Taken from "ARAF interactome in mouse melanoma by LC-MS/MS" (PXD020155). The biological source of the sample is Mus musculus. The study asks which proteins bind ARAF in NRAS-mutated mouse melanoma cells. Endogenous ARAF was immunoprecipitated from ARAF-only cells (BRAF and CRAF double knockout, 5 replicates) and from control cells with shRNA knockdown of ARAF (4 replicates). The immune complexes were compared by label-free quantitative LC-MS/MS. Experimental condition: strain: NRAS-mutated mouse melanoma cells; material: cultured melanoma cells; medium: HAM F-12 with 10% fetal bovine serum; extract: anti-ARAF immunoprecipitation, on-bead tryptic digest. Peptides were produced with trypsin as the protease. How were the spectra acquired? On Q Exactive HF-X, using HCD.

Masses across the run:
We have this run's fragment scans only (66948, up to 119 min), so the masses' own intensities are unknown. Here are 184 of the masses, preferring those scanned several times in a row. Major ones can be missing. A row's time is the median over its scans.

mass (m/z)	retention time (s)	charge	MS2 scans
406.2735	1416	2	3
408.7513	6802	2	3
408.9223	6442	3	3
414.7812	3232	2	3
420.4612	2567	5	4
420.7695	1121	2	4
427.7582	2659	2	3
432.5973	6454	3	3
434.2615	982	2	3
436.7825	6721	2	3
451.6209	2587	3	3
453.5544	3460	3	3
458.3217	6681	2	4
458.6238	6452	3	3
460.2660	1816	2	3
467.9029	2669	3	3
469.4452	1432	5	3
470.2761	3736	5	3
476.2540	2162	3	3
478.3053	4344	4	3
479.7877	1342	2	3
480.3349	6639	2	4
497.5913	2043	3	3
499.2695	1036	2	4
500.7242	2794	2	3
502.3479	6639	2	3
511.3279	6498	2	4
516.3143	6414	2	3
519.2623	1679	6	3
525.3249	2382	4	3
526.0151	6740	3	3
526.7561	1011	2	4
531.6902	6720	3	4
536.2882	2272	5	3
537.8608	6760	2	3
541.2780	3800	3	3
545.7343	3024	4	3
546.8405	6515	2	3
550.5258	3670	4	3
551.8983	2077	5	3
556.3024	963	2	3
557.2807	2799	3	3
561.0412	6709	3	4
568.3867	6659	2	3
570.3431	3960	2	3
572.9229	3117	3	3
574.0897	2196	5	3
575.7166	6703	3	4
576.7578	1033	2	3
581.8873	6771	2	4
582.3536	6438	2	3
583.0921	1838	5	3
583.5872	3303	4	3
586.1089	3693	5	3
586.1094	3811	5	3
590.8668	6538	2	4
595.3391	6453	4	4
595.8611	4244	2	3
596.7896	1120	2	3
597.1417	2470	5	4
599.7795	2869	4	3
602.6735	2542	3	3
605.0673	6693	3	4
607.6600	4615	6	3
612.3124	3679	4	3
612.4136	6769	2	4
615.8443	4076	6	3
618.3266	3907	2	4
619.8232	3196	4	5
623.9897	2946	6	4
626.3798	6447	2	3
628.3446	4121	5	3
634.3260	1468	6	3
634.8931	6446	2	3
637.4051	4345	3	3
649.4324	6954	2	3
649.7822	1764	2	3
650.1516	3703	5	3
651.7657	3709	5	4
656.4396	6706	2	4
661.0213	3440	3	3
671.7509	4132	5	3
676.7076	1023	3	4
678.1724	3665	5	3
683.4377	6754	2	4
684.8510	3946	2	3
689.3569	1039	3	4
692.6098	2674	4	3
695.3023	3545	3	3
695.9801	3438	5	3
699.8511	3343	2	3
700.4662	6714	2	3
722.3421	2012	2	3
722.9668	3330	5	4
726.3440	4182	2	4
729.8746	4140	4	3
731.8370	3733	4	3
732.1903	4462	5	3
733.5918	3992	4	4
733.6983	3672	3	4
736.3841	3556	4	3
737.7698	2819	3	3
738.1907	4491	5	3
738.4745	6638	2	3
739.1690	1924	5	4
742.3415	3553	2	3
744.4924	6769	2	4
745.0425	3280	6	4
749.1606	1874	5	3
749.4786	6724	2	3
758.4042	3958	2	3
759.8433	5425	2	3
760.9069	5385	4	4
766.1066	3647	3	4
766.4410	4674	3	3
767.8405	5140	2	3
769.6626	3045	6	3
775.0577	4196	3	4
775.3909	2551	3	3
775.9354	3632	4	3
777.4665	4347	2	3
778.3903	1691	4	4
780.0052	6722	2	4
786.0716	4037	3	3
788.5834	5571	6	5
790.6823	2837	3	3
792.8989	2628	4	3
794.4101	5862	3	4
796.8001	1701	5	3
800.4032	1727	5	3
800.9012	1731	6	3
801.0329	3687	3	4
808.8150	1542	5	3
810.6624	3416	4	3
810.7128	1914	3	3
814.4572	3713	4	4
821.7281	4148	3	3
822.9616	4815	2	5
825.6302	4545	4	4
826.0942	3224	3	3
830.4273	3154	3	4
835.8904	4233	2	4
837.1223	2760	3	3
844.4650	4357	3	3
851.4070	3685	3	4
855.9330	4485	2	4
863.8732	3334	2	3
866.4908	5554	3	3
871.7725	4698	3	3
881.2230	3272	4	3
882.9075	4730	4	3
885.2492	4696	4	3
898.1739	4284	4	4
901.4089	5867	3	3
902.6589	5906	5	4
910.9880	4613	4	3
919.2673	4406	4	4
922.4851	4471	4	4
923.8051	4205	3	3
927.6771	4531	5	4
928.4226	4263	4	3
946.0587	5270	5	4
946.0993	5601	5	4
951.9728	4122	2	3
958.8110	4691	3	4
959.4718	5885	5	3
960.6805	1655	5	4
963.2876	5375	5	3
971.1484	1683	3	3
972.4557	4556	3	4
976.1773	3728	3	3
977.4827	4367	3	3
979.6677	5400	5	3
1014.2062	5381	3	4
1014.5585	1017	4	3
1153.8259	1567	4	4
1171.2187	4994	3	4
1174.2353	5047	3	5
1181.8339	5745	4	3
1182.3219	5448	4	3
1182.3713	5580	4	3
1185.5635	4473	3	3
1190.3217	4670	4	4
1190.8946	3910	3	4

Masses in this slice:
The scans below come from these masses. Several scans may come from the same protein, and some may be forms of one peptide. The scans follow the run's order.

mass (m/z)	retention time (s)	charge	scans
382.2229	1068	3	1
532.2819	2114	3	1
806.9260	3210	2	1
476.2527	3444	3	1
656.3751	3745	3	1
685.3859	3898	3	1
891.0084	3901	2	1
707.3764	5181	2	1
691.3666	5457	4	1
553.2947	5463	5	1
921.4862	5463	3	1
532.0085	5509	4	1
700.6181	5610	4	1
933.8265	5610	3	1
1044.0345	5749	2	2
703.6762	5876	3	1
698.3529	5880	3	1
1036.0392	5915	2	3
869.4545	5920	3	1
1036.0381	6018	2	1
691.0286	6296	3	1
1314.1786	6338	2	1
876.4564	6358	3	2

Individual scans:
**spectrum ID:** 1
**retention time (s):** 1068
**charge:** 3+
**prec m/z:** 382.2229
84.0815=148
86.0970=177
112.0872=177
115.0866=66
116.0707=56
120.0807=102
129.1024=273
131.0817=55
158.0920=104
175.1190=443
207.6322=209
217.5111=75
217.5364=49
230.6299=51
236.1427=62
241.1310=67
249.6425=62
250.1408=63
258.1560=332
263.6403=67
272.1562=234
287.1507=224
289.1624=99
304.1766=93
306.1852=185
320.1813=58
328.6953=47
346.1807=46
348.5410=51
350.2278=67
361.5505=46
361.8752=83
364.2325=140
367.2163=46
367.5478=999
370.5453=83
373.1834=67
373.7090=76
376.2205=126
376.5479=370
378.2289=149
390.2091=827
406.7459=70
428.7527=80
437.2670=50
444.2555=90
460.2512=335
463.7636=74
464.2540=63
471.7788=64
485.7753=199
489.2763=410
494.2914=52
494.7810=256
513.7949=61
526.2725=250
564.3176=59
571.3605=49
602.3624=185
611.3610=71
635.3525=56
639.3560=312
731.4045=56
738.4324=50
Best candidate: TRRELVTNR
Assignment confidence: 0.99
From: 2-oxoglutarate dehydrogenase complex component E1 (Ogdh, Q60597)
Fragment annotation: 390.2091: y3, 175.1190: y1, 489.2763: y4, 376.5479: precursor-17^3, 258.1560: b2, 639.3560: b5-17, 526.2725: b4-17, 272.1562: b4^2, 207.6322: b3^2, 485.7753: b8^2, 602.3624: y5, 86.0970: immonium L/I, 112.0872: immonium R-17, 378.2289: b6^2, 376.2205: precursor-18^3, 158.0920: y1-17, 289.1624: y2, 444.2555: y7^2, 428.7527: b7^2, 373.1834: y3-17, 241.1310: b2-17, 263.6403: b4-17^2, 513.7949: y8-17^2, 320.1813: b5-17^2, 731.4045: y6, 348.5410: y8^3, 738.4324: b6-17, 328.6953: b5^2

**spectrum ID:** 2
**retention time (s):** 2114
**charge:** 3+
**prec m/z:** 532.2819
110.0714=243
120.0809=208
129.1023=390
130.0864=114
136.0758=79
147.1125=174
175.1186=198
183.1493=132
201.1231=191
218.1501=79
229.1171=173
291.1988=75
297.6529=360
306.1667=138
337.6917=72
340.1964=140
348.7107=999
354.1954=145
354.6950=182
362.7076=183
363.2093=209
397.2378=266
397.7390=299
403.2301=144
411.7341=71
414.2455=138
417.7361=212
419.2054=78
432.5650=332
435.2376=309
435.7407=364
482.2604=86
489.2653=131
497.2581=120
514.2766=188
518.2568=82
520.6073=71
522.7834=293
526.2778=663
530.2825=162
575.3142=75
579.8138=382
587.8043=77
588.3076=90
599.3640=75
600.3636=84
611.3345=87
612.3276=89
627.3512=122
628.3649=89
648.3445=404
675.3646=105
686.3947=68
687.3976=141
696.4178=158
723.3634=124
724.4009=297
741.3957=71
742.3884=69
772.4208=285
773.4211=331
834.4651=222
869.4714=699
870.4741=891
Best candidate: EGIHVRLSGQDVER
Assignment confidence: 0.90
From: 2-oxoglutarate dehydrogenase complex component E1 (Ogdh, Q60597)
Fragment annotation: 526.2778: precursor-18^3, 648.3445: y11^2, 579.8138: y10^2, 432.5650: y11^3, 110.0714: immonium H, 175.1186: y1, 530.2825: y9^2, 403.2301: y3, 414.2455: internal-RLSG, 588.3076: b11-18^2 iso1, 518.2568: y4, 419.2054: b4-18, 587.8043: b11-18^2, 337.6917: b6-18^2
Apparently also in the isolation window: DRKNPLPPSVGVADK, 3+, precursor 531.63. Ions: 147.1125: y1, 489.2653: y5, 514.2766: b4, 675.3646: y7, 772.4208: y8, 869.4714: y9

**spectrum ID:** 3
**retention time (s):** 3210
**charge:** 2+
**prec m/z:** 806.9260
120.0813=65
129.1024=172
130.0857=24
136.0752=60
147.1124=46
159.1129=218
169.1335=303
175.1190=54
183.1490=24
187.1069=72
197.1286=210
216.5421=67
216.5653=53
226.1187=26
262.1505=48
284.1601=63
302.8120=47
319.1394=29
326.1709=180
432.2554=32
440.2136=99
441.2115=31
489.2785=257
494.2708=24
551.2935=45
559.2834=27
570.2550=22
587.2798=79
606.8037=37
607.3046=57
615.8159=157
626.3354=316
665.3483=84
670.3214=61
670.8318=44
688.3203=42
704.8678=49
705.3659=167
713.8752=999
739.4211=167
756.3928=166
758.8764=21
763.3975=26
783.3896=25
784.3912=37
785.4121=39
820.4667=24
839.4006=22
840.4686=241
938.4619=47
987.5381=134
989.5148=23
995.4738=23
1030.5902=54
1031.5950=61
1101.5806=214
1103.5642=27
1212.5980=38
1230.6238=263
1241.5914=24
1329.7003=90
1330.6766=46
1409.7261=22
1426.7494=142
Best candidate: SVPVENFTIHGGLSR
Assignment confidence: 0.99
From: 2-oxoglutarate dehydrogenase complex component E1 (Ogdh, Q60597)
Fragment annotation: 713.8752: y13^2, 626.3354: y6, 169.1335: internal-VP-28, 1230.6238: y11, 489.2785: y5, 840.4686: y8, 159.1129: a2, 1101.5806: y10, 197.1286: internal-VP, 326.1709: internal-PVE, 739.4211: y7, 705.3659: y13-17^2, 615.8159: y11^2, 1426.7494: y13, 987.5381: y9, 440.2136: internal-PVEN, 1329.7003: y12, 665.3483: y12^2, 587.2798: internal-PVENF, 187.1069: b2, 120.0813: immonium F, 284.1601: b3, 607.3046: y11-17^2, 175.1190: y1, 704.8678: y13-18^2, 262.1505: y2, 551.2935: y10^2, 606.8037: y11-18^2, 432.2554: y4, 494.2708: y9^2, 1409.7261: y13-17

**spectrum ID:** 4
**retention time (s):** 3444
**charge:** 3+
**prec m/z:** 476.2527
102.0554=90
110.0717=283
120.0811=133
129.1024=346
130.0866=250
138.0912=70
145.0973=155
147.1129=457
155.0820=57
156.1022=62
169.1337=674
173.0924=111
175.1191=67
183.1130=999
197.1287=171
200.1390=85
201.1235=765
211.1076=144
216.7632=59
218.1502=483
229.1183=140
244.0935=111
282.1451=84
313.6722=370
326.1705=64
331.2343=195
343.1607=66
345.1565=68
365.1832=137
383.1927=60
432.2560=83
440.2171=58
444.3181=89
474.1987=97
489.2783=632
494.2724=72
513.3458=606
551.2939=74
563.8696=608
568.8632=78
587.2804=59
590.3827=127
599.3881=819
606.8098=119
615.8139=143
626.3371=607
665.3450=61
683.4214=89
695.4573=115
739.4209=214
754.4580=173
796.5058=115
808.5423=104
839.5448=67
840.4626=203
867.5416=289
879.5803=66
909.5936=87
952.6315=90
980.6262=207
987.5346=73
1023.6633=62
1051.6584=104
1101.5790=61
Against scan 3, this peptide measures about 186.10 Da lighter. Recurring here: scan 3's y7, y8, y9, y9^2, y10, y10^2, y11^2 and y12^2.
Best candidate: PVENFTIHGGLSR
Assignment confidence: 0.99
From: 2-oxoglutarate dehydrogenase complex component E1 (Ogdh, Q60597)
Fragment annotation: 169.1337: a2, 489.2783: y5, 626.3371: y6, 313.6722: y6^2, 110.0717: immonium H, 739.4209: y7, 840.4626: y8, 197.1287: b2, 615.8139: y11^2, 120.0811: immonium F, 606.8098: y11-18^2, 102.0554: immonium E, 432.2560: y4, 551.2939: y10^2, 987.5346: y9, 494.2724: y9^2, 175.1191: y1, 343.1607: internal-VEN, 326.1705: b3, 665.3450: y12^2, 1101.5790: y10, 587.2804: b5, 440.2171: b4

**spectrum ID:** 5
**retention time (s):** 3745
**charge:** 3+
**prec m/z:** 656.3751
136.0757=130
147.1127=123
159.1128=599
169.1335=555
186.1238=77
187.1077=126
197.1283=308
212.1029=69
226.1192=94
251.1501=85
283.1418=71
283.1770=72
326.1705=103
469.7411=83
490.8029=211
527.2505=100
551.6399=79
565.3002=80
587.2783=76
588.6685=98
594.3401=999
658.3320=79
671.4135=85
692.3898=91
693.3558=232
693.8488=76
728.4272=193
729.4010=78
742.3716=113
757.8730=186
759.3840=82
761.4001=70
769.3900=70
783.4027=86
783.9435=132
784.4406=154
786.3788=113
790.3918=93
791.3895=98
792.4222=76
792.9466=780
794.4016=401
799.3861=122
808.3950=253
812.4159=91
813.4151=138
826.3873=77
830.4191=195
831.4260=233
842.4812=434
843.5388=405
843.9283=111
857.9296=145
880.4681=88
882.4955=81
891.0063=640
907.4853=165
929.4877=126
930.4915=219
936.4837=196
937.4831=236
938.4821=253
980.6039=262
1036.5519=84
Compared with scan 3, this peptide measures about 354.27 Da heavier. The peaks in common include scan 3's b2. Shifted by that mass, divided by the ion's charge: scan 3's y5 to 843.5388 (y8 here), y6 to 980.6039 (y9 here), y10^2 to 728.4272 (y13^2 here), y11^2 to 792.9466 (y14^2 here), y12^2 to 842.4812 (y15^2 here).
Best candidate: SVPVENFTIHGGLSRILK
Assignment confidence: 0.90
From: 2-oxoglutarate dehydrogenase complex component E1 (Ogdh, Q60597)
Fragment annotation: 594.3401: y16^3, 792.9466: y14^2, 891.0063: y16^2, 159.1128: a2, 842.4812: y15^2, 843.5388: y8, 980.6039: y9, 490.8029: y9^2, 728.4272: y13^2, 784.4406: y14-17^2, 783.9435: y14-18^2, 187.1077: b2, 147.1127: y1, 326.1705: internal-PVE, 882.4955: y16-17^2, 587.2783: internal-PVENF

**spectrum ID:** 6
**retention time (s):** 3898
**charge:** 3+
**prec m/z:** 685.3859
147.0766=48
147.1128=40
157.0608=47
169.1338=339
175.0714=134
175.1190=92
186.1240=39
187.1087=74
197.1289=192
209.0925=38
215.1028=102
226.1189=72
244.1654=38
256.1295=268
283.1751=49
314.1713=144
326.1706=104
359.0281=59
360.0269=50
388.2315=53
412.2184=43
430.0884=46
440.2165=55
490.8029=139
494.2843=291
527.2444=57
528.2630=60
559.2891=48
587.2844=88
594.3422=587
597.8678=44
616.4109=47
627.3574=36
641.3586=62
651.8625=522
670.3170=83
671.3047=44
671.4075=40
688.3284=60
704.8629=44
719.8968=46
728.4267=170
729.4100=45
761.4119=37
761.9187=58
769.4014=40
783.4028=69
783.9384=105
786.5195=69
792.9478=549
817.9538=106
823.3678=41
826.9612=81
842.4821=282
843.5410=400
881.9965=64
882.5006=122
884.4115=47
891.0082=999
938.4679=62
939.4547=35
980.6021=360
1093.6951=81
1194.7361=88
Against scan 5, the neutral mass is about 87.03 Da heavier. Recurring here: that scan's y8, y9, y9^2, y13^2, y14^2, y15^2, y16^2 and y16^3.
Best candidate: SSVPVENFTIHGGLSRILK
Assignment confidence: 0.99
From: 2-oxoglutarate dehydrogenase complex component E1 (Ogdh, Q60597)
Fragment annotation: 891.0082: y16^2, 594.3422: y16^3, 792.9478: y14^2, 843.5410: y8, 980.6021: y9, 169.1338: internal-VP-28, 842.4821: y15^2, 256.1295: b3-18, 197.1289: internal-VP, 728.4267: y13^2, 490.8029: y9^2, 175.0714: b2, 882.5006: y16-17^2, 783.9384: y14-18^2, 326.1706: internal-PVE, 1194.7361: y11, 587.2844: internal-PVENF, 1093.6951: y10, 187.1087: internal-SV, 786.5195: y7, 881.9965: y16-18^2, 688.3284: internal-PVENFT, 440.2165: internal-PVEN, 147.0766: a2, 157.0608: b2-18, 616.4109: y5, 597.8678: y11^2, 147.1128: y1, 671.4075: y12^2

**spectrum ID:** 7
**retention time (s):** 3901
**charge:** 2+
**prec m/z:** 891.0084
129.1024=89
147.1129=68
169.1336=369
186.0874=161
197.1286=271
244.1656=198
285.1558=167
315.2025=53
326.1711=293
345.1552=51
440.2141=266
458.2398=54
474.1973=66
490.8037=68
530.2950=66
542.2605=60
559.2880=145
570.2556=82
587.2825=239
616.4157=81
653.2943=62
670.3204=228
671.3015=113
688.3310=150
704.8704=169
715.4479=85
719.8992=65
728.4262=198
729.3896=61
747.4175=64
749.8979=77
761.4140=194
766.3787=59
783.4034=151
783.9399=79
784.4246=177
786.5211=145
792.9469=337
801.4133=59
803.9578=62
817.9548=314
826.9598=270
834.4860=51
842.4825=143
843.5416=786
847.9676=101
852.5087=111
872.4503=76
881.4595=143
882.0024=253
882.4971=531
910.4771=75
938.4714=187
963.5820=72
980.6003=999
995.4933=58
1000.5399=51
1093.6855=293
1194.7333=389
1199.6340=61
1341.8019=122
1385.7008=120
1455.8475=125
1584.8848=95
Against scan 5, the neutral mass is about 186.10 Da lighter. Recurring here: scan 5's y1, y8, y9, y9^2, y13^2, y14^2 and y15^2.
Best candidate: PVENFTIHGGLSRILK
Assignment confidence: 0.99
From: 2-oxoglutarate dehydrogenase complex component E1 (Ogdh, Q60597)
Fragment annotation: 980.6003: y9, 843.5416: y8, 882.4971: precursor-17^2, 1194.7333: y11, 169.1336: a2, 792.9469: y14^2, 817.9548: b15^2, 1093.6855: y10, 326.1711: b3, 197.1286: b2, 440.2141: b4, 882.0024: precursor-18^2, 587.2825: b5, 670.3204: b6-18, 728.4262: y13^2, 761.4140: b14^2, 938.4714: b8, 704.8704: b13^2, 783.4034: b7-18, 688.3310: b6, 786.5211: y7, 559.2880: a5, 842.4825: y15^2, 1455.8475: y13, 1341.8019: y12, 671.3015: b6-17, 1584.8848: y14, 129.1024: y1-18, 570.2556: b5-17, 616.4157: y5, 783.9399: y14-18^2, 910.4771: a8, 963.5820: y9-17, 490.8037: y9^2, 147.1129: y1, 801.4133: b7, 995.4933: b9

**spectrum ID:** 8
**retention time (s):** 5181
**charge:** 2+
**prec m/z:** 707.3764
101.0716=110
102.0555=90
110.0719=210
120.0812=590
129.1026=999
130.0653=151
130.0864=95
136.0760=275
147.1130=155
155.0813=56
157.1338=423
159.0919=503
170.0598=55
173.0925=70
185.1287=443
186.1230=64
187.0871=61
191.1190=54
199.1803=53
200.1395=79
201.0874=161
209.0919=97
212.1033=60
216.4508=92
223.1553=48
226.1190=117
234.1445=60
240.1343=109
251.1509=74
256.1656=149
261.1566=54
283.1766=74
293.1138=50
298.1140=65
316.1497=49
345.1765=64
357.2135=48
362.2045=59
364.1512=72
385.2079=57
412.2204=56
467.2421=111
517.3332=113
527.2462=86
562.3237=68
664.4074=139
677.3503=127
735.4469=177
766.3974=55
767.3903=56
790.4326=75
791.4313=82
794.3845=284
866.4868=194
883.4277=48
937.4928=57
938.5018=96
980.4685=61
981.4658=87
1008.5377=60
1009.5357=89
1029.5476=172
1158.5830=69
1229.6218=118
Best candidate: ALAEYMAFGSLLK
Assignment confidence: 0.99
From: 2-oxoglutarate dehydrogenase complex component E1 (Ogdh, Q60597)
Fragment annotation: 129.1026: y1-18, 120.0812: immonium F, 185.1287: b2, 157.1338: a2, 136.0760: immonium Y, 866.4868: y8, 735.4469: y7, 1029.5476: y9, 147.1130: y1, 256.1656: b3, 664.4074: y6, 1229.6218: y11, 517.3332: y5, 130.0864: y1-17, 102.0555: immonium E, 364.1512: internal-AEY, 1158.5830: y10, 385.2079: b4, 357.2135: a4

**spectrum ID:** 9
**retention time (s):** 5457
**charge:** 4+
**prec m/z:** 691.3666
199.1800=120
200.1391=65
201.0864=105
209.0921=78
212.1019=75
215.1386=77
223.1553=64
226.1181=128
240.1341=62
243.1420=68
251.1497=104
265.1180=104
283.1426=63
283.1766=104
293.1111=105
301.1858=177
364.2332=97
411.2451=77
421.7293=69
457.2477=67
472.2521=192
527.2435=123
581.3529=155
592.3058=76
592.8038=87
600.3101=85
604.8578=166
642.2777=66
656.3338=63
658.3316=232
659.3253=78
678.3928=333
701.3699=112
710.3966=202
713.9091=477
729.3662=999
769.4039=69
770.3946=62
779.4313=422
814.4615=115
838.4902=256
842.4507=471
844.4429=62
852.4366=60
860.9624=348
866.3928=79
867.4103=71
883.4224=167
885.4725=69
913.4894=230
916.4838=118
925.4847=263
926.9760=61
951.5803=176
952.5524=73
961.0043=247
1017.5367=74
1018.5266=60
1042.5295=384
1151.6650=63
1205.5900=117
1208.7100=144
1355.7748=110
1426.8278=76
Best candidate: RTVDWALAEYMAFGSLLKEGIHVR
Assignment confidence: 0.99
From: 2-oxoglutarate dehydrogenase complex component E1 (Ogdh, Q60597)
Fragment annotation: 729.3662: b6, 713.9091: y13^2, 842.4507: b7, 779.4313: y14^2, 1042.5295: b9, 860.9624: y15^2, 678.3928: y12^2, 925.4847: y16^2, 838.4902: y7, 961.0043: y17^2, 658.3316: b5, 913.4894: b8, 710.3966: y6, 472.2521: b4, 951.5803: y8, 604.8578: y11^2, 581.3529: y5, 1208.7100: y11, 916.4838: y16-18^2, 1205.5900: b10, 814.4615: a7, 701.3699: a6, 1355.7748: y12, 201.0864: internal-AE, 293.1111: internal-EY, 265.1180: internal-EY-28, 251.1497: internal-IH, 411.2451: y3, 1426.8278: y13, 1017.5367: y18^2, 421.7293: b7^2, 457.2477: b8^2, 223.1553: internal-IH-28, 1018.5266: b18-17^2

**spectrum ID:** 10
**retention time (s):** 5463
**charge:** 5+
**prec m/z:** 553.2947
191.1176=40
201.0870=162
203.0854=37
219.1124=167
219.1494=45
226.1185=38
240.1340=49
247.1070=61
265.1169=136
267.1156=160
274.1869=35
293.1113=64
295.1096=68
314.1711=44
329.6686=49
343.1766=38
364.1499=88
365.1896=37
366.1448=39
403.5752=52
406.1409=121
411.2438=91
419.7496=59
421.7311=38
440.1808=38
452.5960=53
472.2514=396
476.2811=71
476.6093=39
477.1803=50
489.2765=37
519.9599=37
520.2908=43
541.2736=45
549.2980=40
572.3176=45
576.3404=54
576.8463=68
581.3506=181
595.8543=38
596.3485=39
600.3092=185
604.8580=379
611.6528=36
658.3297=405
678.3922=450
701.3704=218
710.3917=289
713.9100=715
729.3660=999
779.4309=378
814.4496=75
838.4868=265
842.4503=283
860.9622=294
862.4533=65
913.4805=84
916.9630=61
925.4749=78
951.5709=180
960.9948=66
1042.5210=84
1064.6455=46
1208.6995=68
Same neutral mass as scan 9, in a different charge state and at about the same time. Shared peaks include that scan's y11, y11^2, y12^2, y13^2, y14^2, y15^2, y16^2 and y17^2.
Best candidate: RTVDWALAEYMAFGSLLKEGIHVR
Assignment confidence: 0.99
From: 2-oxoglutarate dehydrogenase complex component E1 (Ogdh, Q60597)
Fragment annotation: 729.3660: b6, 713.9100: y13^2, 678.3922: y12^2, 658.3297: b5, 472.2514: b4, 604.8580: y11^2, 779.4309: y14^2, 860.9622: y15^2, 710.3917: y6, 842.4503: b7, 838.4868: y7, 701.3704: a6, 581.3506: y5, 951.5709: y8, 219.1124: internal-AF, 201.0870: internal-AE, 267.1156: internal-YM-28, 265.1169: internal-EY-28, 411.2438: y3, 364.1499: internal-AEY, 913.4805: b8, 1042.5210: b9, 925.4749: y16^2, 814.4496: a7, 295.1096: internal-YM, 576.8463: y10^2 iso1, 1208.6995: y11, 960.9948: y17^2, 293.1113: internal-EY, 916.9630: y16-17^2, 419.7496: y7^2, 576.3404: y10^2, 452.5960: y12^3, 403.5752: y11^3, 329.6686: b5^2, 1064.6455: y9, 314.1711: internal-LAE, 520.2908: y14^3 iso1, 191.1176: internal-AF-28, 366.1448: internal-YMA, 596.3485: y11-17^2, 595.8543: y11-18^2, 421.7311: b7^2, 365.1896: b6^2, 519.9599: y14^3, 203.0854: internal-MA, 274.1869: y2

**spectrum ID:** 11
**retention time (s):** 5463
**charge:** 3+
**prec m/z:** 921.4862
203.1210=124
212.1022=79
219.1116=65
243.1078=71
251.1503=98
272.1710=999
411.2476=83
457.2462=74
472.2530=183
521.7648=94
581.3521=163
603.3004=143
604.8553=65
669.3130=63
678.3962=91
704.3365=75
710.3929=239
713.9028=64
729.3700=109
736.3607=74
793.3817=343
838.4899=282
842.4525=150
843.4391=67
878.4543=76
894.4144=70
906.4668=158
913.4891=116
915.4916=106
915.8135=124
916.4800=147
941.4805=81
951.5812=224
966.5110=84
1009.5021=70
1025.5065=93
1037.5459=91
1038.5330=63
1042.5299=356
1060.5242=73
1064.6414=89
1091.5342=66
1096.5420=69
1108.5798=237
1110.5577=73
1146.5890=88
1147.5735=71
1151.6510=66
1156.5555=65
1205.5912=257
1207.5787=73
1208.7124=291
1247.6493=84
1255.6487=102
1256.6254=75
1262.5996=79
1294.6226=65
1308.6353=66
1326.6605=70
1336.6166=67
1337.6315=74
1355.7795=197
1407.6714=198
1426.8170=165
Same neutral mass as scan 10, in a different charge state and at about the same time. Recurring here: scan 10's y6, y7, y8, y9, y11, y11^2, y12^2 and y13^2.
Best candidate: RTVDWALAEYMAFGSLLKEGIHVR
Assignment confidence: 0.99
From: 2-oxoglutarate dehydrogenase complex component E1 (Ogdh, Q60597)
Fragment annotation: 1042.5299: b9, 1208.7124: y11, 838.4899: y7, 1205.5912: b10, 710.3929: y6, 951.5812: y8, 1407.6714: b12, 1355.7795: y12, 472.2530: b4, 1426.8170: y13, 581.3521: y5, 842.4525: b7, 916.4800: y16-18^2, 603.3004: b10^2, 915.8135: precursor-17^3, 913.4891: b8, 729.3700: b6, 915.4916: precursor-18^3, 251.1503: internal-IH, 521.7648: b9^2, 1025.5065: b9-17, 678.3962: y12^2, 1064.6414: y9, 411.2476: y3, 704.3365: b12^2, 457.2462: b8^2, 1337.6315: b11 iso1, 1336.6166: b11, 1091.5342: b19^2, 1308.6353: a11, 604.8553: y11^2, 219.1116: internal-AF, 713.9028: y13^2

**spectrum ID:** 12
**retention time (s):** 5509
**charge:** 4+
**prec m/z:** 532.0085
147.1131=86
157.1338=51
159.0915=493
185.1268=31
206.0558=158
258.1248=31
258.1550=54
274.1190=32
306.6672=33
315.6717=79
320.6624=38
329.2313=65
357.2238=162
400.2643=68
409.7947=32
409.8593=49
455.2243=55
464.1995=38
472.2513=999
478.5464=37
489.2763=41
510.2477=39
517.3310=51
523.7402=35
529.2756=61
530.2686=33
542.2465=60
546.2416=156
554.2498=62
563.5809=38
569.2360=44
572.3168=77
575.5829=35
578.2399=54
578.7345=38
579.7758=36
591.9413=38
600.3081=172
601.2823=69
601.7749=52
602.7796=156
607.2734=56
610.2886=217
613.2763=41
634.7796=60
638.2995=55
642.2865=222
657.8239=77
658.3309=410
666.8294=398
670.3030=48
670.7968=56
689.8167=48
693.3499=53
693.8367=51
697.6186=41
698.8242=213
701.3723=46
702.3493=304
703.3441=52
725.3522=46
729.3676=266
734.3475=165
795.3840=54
Best candidate: not identified

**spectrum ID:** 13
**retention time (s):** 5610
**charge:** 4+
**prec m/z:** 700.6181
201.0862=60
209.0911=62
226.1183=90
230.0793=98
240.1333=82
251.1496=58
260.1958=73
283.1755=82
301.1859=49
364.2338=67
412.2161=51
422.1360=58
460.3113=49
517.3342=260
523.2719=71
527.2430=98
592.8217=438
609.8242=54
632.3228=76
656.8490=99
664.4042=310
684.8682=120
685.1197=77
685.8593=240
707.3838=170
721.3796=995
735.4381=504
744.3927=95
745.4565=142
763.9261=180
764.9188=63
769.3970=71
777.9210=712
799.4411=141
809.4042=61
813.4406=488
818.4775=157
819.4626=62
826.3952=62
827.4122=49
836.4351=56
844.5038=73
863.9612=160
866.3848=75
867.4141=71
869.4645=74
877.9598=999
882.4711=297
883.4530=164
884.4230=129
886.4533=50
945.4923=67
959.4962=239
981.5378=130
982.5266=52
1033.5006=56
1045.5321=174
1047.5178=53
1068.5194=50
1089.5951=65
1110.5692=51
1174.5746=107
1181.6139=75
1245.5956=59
Against scan 8, the neutral mass is about 1385.71 Da heavier. Shared peaks include that scan's y5, y6 and y7.
Best candidate: RELVTNRTVDWALAEYM[+15.9949]AFGSLLK
Assignment confidence: 0.99
From: 2-oxoglutarate dehydrogenase complex component E1 (Ogdh, Q60597)
Fragment annotation: 877.9598: b15^2, 721.3796: b12^2, 777.9210: b13^2, 735.4381: y7, 813.4406: b14^2, 592.8217: b10^2, 664.4042: y6, 882.4711: y8, 517.3342: y5, 685.8593: b11^2, 959.4962: b16^2, 1045.5321: y9, 818.4775: y8-64, 981.5378: y9-64, 1174.5746: y10, 1181.6139: y11-64, 260.1958: y2, 523.2719: y9^2, 201.0862: internal-AE, 1068.5194: b18^2, 460.3113: y4

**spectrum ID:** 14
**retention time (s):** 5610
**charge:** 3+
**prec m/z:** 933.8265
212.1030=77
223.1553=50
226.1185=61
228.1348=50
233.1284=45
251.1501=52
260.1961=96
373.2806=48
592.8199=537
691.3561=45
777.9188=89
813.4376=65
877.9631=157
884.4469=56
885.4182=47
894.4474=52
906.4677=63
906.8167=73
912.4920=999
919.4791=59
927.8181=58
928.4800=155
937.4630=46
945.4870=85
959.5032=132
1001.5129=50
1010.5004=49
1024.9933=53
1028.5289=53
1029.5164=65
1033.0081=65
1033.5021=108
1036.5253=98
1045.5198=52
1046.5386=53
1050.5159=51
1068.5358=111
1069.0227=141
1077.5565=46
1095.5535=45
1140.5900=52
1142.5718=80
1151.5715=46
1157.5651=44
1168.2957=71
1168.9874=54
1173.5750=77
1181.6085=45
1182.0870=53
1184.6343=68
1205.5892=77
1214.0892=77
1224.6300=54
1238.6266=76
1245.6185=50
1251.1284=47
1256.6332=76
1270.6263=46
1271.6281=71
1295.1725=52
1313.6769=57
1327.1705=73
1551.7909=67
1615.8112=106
Same neutral mass as scan 13, in a different charge state and at about the same time. Recurring here: scan 13's b10^2, b13^2, b14^2, b15^2, b18^2 and y2.
Best candidate: RELVTNRTVDWALAEYM[+15.9949]AFGSLLK
Assignment confidence: 0.90
From: 2-oxoglutarate dehydrogenase complex component E1 (Ogdh, Q60597)
Fragment annotation: 592.8199: b10^2, 877.9631: b15^2, 1068.5358: b18^2, 1033.5021: b17^2 iso1, 1615.8112: y14, 260.1961: y2, 777.9188: b13^2, 1142.5718: y20-18^2, 1214.0892: b21^2, 1327.1705: b23^2, 1184.6343: b10, 1033.0081: b17^2, 813.4376: b14^2, 927.8181: precursor-18^3, 1245.6185: y11, 373.2806: y3, 1270.6263: b22^2, 1151.5715: y20^2, 1181.6085: y11-64

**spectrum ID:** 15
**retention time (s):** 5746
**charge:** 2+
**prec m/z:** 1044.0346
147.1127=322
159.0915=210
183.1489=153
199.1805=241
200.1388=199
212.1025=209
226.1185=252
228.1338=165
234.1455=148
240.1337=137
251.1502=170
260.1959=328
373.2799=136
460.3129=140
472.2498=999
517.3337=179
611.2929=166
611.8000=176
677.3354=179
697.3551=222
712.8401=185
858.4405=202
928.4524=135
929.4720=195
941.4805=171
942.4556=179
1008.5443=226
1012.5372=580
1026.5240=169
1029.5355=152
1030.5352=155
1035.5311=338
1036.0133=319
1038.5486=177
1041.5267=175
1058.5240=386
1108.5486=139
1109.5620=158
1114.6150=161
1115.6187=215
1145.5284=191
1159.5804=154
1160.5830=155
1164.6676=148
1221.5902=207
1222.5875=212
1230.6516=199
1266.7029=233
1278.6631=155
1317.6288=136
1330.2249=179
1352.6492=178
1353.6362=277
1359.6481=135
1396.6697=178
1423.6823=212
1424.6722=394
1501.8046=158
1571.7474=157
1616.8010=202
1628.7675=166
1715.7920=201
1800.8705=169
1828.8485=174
Against scan 13, the neutral mass is about 712.39 Da lighter. Shared peaks include that scan's y2, y4 and y5.
Best candidate: RTVDW[+15.9949]ALAEYMAFGSLLK
Assignment confidence: 0.99
From: 2-oxoglutarate dehydrogenase complex component E1 (Ogdh, Q60597)
Fragment annotation: 472.2498: b4, 1058.5240: b9, 1035.5311: precursor-17^2, 260.1959: y2, 147.1127: y1, 1423.6823: b12, 1222.5875: b10 iso1, 159.0915: immonium W, 1221.5902: b10, 858.4405: b7, 929.4720: b8, 517.3337: y5, 1352.6492: b11, 611.8000: b10^2 iso1, 611.2929: b10^2, 1030.5352: a9, 1029.5355: y9, 460.3129: y4, 373.2799: y3

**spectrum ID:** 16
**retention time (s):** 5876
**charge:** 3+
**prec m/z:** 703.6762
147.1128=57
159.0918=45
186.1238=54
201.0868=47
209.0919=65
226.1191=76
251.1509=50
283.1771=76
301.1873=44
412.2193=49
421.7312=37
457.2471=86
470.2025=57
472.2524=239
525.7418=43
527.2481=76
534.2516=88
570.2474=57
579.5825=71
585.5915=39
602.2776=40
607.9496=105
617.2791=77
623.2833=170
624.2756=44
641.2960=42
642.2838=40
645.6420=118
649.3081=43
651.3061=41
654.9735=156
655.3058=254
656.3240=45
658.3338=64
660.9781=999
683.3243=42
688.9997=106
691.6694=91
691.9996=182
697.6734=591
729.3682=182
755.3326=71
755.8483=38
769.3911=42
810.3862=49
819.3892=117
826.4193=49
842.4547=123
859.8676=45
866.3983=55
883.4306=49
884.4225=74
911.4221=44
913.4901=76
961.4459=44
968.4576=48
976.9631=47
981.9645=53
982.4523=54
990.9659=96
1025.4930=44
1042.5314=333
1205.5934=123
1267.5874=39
Best candidate: unknown

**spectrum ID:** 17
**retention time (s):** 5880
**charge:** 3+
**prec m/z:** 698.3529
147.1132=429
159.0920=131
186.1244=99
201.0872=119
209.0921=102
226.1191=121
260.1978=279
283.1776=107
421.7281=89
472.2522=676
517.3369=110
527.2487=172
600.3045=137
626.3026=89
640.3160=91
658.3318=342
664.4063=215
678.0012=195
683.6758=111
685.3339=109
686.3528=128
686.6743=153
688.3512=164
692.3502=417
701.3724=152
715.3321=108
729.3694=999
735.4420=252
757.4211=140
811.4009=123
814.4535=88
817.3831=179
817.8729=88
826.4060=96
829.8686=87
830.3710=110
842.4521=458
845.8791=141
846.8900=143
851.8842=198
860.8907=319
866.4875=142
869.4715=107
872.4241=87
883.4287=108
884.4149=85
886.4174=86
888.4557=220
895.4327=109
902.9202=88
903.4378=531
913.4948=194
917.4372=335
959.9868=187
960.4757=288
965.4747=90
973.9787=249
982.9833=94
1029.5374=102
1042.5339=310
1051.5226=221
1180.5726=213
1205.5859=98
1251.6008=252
Best candidate: not identified

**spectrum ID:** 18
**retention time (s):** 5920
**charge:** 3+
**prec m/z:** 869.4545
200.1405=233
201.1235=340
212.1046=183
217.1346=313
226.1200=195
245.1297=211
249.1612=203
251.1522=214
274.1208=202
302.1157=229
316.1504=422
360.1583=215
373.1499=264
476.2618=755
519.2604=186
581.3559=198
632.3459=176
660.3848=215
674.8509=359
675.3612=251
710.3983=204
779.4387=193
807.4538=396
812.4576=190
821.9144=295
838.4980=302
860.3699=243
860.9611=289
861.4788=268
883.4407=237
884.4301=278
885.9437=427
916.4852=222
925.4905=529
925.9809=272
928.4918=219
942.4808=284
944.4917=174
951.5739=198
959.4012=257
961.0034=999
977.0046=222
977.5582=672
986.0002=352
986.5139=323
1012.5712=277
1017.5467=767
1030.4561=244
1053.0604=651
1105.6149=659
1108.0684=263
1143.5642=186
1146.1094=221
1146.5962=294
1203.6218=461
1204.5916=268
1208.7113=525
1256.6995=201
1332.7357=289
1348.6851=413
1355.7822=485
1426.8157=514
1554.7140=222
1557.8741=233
Compared with scan 11, the neutral mass is about 156.10 Da lighter. Recurring here: that scan's y5, y6, y7, y8, y11, y12 and y13. Moved by the same mass: scan 11's b4 to 316.1504 (b3 here).
Best candidate: TVDWALAEYMAFGSLLKEGIHVR
Assignment confidence: 0.99
From: 2-oxoglutarate dehydrogenase complex component E1 (Ogdh, Q60597)
Fragment annotation: 961.0034: y17^2, 1017.5467: y18^2, 1053.0604: y19^2, 925.4905: y16^2, 1208.7113: y11, 1426.8157: y13, 1355.7822: y12, 1203.6218: y21^2, 316.1504: b3, 201.1235: b2, 838.4980: y7, 860.9611: y15^2, 373.1499: internal-DWA, 1557.8741: y14, 916.4852: y16-18^2, 1146.1094: y20^2, 710.3983: y6, 951.5739: y8, 581.3559: y5, 779.4387: y14^2

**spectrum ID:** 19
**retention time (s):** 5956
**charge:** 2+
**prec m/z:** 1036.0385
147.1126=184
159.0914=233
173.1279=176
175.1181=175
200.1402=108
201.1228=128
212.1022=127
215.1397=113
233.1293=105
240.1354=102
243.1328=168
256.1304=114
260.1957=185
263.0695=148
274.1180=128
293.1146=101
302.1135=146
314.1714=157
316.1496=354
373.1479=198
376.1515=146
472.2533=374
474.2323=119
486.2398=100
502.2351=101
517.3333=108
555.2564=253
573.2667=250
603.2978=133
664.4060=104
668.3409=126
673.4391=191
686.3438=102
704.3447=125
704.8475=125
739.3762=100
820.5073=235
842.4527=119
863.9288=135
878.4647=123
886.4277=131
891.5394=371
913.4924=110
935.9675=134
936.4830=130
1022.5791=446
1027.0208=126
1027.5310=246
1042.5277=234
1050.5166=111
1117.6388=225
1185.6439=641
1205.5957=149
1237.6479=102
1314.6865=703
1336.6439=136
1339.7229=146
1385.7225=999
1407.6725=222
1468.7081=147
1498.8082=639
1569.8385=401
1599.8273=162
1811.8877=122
Best candidate: not identified

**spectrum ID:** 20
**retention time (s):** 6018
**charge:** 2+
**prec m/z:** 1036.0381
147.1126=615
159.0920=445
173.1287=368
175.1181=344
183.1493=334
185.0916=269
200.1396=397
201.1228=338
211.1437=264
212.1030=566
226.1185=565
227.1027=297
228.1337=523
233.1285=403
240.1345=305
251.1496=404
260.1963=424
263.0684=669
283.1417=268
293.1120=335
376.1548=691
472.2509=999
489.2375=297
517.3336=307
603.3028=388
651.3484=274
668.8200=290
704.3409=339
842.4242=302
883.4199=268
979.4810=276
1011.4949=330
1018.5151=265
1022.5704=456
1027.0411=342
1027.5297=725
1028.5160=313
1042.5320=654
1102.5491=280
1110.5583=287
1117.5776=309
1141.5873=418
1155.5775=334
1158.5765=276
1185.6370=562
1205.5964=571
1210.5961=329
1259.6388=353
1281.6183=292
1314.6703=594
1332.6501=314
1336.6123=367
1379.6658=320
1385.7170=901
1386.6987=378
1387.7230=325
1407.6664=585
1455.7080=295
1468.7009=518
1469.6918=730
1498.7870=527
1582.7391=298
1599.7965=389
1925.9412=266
Against scan 15, the neutral mass is about 15.99 Da lighter. The peaks in common include that scan's b4, y1, y2 and y5. Moved by the same mass, divided by the ion's charge: that scan's b9 to 1042.5320, b10 to 1205.5964, b10^2 to 603.3028, b12 to 1407.6664.
Best candidate: RTVDWALAEYMAFGSLLK
Assignment confidence: 0.99
From: 2-oxoglutarate dehydrogenase complex component E1 (Ogdh, Q60597)
Fragment annotation: 472.2509: b4, 1027.5297: precursor-17^2, 1042.5320: b9, 147.1126: y1, 1407.6664: b12, 1205.5964: b10, 159.0920: immonium W, 260.1963: y2, 1599.7965: y14, 603.3028: b10^2, 1336.6123: b11, 1027.0411: precursor-18^2, 704.3409: b12^2, 517.3336: y5, 668.8200: b11^2, 1158.5765: y10

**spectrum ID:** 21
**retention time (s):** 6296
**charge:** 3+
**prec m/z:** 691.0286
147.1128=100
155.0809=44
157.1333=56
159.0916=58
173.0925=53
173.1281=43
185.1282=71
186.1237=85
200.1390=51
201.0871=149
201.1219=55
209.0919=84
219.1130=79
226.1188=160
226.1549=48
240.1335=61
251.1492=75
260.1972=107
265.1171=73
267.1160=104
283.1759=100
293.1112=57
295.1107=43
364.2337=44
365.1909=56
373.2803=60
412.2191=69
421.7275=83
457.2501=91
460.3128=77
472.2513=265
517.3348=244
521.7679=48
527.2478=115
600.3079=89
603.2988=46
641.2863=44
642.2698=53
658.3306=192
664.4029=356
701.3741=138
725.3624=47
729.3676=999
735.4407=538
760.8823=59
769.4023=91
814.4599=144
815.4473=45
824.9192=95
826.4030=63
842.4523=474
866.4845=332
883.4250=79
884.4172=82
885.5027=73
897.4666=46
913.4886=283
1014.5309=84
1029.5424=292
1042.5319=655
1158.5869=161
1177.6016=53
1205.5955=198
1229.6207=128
The same neutral mass as scan 20, in a different charge state, but 5 min later. Recurring here: that scan's b4, b9, b10, b10^2, y1, y2, y5 and y10.
Best candidate: RTVDWALAEYMAFGSLLK
Assignment confidence: 0.99
From: 2-oxoglutarate dehydrogenase complex component E1 (Ogdh, Q60597)
Fragment annotation: 729.3676: b6, 1042.5319: b9, 735.4407: y7, 842.4523: b7, 664.4029: y6, 866.4845: y8, 1029.5424: y9, 913.4886: b8, 472.2513: b4, 517.3348: y5, 1205.5955: b10, 658.3306: b5, 1158.5869: y10, 201.0871: internal-AE, 814.4599: a7, 701.3741: a6, 1229.6207: y11, 260.1972: y2, 267.1160: internal-YM-28, 147.1128: y1, 457.2501: b8^2, 1014.5309: a9, 421.7275: b7^2, 219.1130: internal-AF, 460.3128: y4, 265.1171: internal-EY-28, 185.1282: internal-AL, 373.2803: y3, 159.0916: immonium W, 293.1112: internal-EY, 365.1909: b6^2, 157.1333: internal-AL-28, 201.1219: internal-TV, 1177.6016: a10, 173.0925: internal-AE-28, 521.7679: b9^2, 603.2988: b10^2, 295.1107: internal-YM, 173.1281: internal-TV-28

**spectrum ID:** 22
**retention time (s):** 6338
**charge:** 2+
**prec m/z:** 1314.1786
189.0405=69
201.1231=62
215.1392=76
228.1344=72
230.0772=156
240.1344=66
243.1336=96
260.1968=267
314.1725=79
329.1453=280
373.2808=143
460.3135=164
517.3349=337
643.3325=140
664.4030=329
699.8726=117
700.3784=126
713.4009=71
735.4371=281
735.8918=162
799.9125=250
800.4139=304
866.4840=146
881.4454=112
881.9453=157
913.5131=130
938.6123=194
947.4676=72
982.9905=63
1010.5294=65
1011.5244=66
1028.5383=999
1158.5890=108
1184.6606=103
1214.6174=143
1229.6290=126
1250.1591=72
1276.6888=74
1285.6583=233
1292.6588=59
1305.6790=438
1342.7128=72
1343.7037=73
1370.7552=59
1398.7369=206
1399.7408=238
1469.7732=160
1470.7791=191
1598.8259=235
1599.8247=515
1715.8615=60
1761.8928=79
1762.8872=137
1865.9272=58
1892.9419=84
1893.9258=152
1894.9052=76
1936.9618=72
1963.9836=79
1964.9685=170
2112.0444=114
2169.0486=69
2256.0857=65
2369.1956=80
Compared with scan 21, the neutral mass is about 556.28 Da heavier. Recurring here: scan 21's y3, y4, y5, y6, y7, y8, y10 and y11. Shifted by that mass, divided by the ion's charge: scan 21's b4 to 1028.5383 (b9 here), b5 to 1214.6174 (b10 here), b6 to 1285.6583 (b11 here), b6^2 to 643.3325 (b11^2 here), b7 to 1398.7369 (b12 here).
Best candidate: ELVTNRTVDWALAEYMAFGSLLK
Assignment confidence: 0.98
From: 2-oxoglutarate dehydrogenase complex component E1 (Ogdh, Q60597)
Fragment annotation: 1028.5383: b9, 1599.8247: y14, 1305.6790: precursor-17^2, 517.3349: y5, 664.4030: y6, 800.4139: y14^2, 735.4371: y7, 260.1968: y2, 799.9125: b14^2, 1399.7408: b12 iso1, 1598.8259: b14, 1285.6583: b11, 1398.7369: b12, 1470.7791: b13 iso1, 460.3135: y4, 1469.7732: b13, 881.9453: b15^2 iso1, 866.4840: y8, 373.2808: y3, 1214.6174: b10, 643.3325: b11^2, 1762.8872: b15 iso1, 913.5131: b8, 1229.6290: y11, 700.3784: b12^2 iso1, 699.8726: b12^2, 881.4454: b15^2, 1158.5890: y10, 243.1336: b2, 1892.9419: b16, 314.1725: internal-LAE, 1963.9836: b17, 1761.8928: b15, 215.1392: a2, 1342.7128: y12, 713.4009: b6, 1011.5244: b9-17, 1010.5294: b9-18, 201.1231: internal-VT

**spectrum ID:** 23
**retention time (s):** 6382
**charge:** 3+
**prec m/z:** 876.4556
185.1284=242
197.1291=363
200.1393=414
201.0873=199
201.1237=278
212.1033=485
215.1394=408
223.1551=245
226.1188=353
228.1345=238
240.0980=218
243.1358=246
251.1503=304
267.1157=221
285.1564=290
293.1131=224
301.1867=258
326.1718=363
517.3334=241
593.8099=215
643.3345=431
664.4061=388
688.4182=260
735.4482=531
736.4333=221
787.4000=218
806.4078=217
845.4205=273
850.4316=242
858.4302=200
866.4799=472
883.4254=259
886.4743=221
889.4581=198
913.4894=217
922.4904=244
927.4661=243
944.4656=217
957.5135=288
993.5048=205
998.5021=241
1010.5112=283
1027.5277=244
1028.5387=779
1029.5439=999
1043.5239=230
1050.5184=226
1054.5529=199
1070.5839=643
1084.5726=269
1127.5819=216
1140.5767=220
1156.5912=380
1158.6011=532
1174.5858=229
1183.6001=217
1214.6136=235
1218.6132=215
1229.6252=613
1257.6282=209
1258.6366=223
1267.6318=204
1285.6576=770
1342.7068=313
Same neutral mass as scan 22, at another charge. The peaks in common include scan 22's b11^2, y5, y6, y7, y8, y10, y11 and y12.
Best candidate: ELVTNRTVDWALAEYMAFGSLLK
Assignment confidence: 0.98
From: 2-oxoglutarate dehydrogenase complex component E1 (Ogdh, Q60597)
Fragment annotation: 1029.5439: y9, 1028.5387: b9, 1285.6576: b11, 1229.6252: y11, 1158.6011: y10, 735.4482: y7, 866.4799: y8, 643.3345: b11^2, 215.1394: a2, 664.4061: y6, 1342.7068: y12, 1010.5112: b9-18, 243.1358: b2, 1027.5277: y18-17^2, 517.3334: y5, 1214.6136: b10, 1140.5767: y10-18, 1267.6318: b11-18

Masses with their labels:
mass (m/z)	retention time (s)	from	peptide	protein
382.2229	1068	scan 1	TRRELVTNR	Ogdh
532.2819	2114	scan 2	EGIHVRLSGQDVER	Ogdh
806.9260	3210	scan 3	SVPVENFTIHGGLSR	Ogdh
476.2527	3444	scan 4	PVENFTIHGGLSR	Ogdh
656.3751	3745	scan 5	SVPVENFTIHGGLSRILK	Ogdh
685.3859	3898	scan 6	SSVPVENFTIHGGLSRILK	Ogdh
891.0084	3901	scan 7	PVENFTIHGGLSRILK	Ogdh
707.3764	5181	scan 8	ALAEYMAFGSLLK	Ogdh
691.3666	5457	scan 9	RTVDWALAEYMAFGSLLKEGIHVR	Ogdh
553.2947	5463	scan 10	RTVDWALAEYMAFGSLLKEGIHVR	Ogdh
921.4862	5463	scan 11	RTVDWALAEYMAFGSLLKEGIHVR	Ogdh
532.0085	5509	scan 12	not assigned	-
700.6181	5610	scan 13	RELVTNRTVDWALAEYM[+15.9949]AFGSLLK	Ogdh
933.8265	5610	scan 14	RELVTNRTVDWALAEYM[+15.9949]AFGSLLK	Ogdh
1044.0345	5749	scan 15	RTVDW[+15.9949]ALAEYMAFGSLLK	Ogdh
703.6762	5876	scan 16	not assigned	-
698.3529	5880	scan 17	not assigned	-
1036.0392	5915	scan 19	not assigned	-
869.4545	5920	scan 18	TVDWALAEYMAFGSLLKEGIHVR	Ogdh
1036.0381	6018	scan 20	RTVDWALAEYMAFGSLLK	Ogdh
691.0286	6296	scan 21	RTVDWALAEYMAFGSLLK	Ogdh
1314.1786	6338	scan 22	ELVTNRTVDWALAEYMAFGSLLK	Ogdh
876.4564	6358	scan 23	ELVTNRTVDWALAEYMAFGSLLK	Ogdh

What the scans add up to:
- Scans 1, 2, 3, 4, 5, 6, 7, 8, 9, 10, 11, 13, 14, 15, 18, 20, 21, 22 and 23: 13 peptides of 2-oxoglutarate dehydrogenase complex component E1 (Ogdh, Q60597). These scans cover residues 622-680 of its 1023 residues.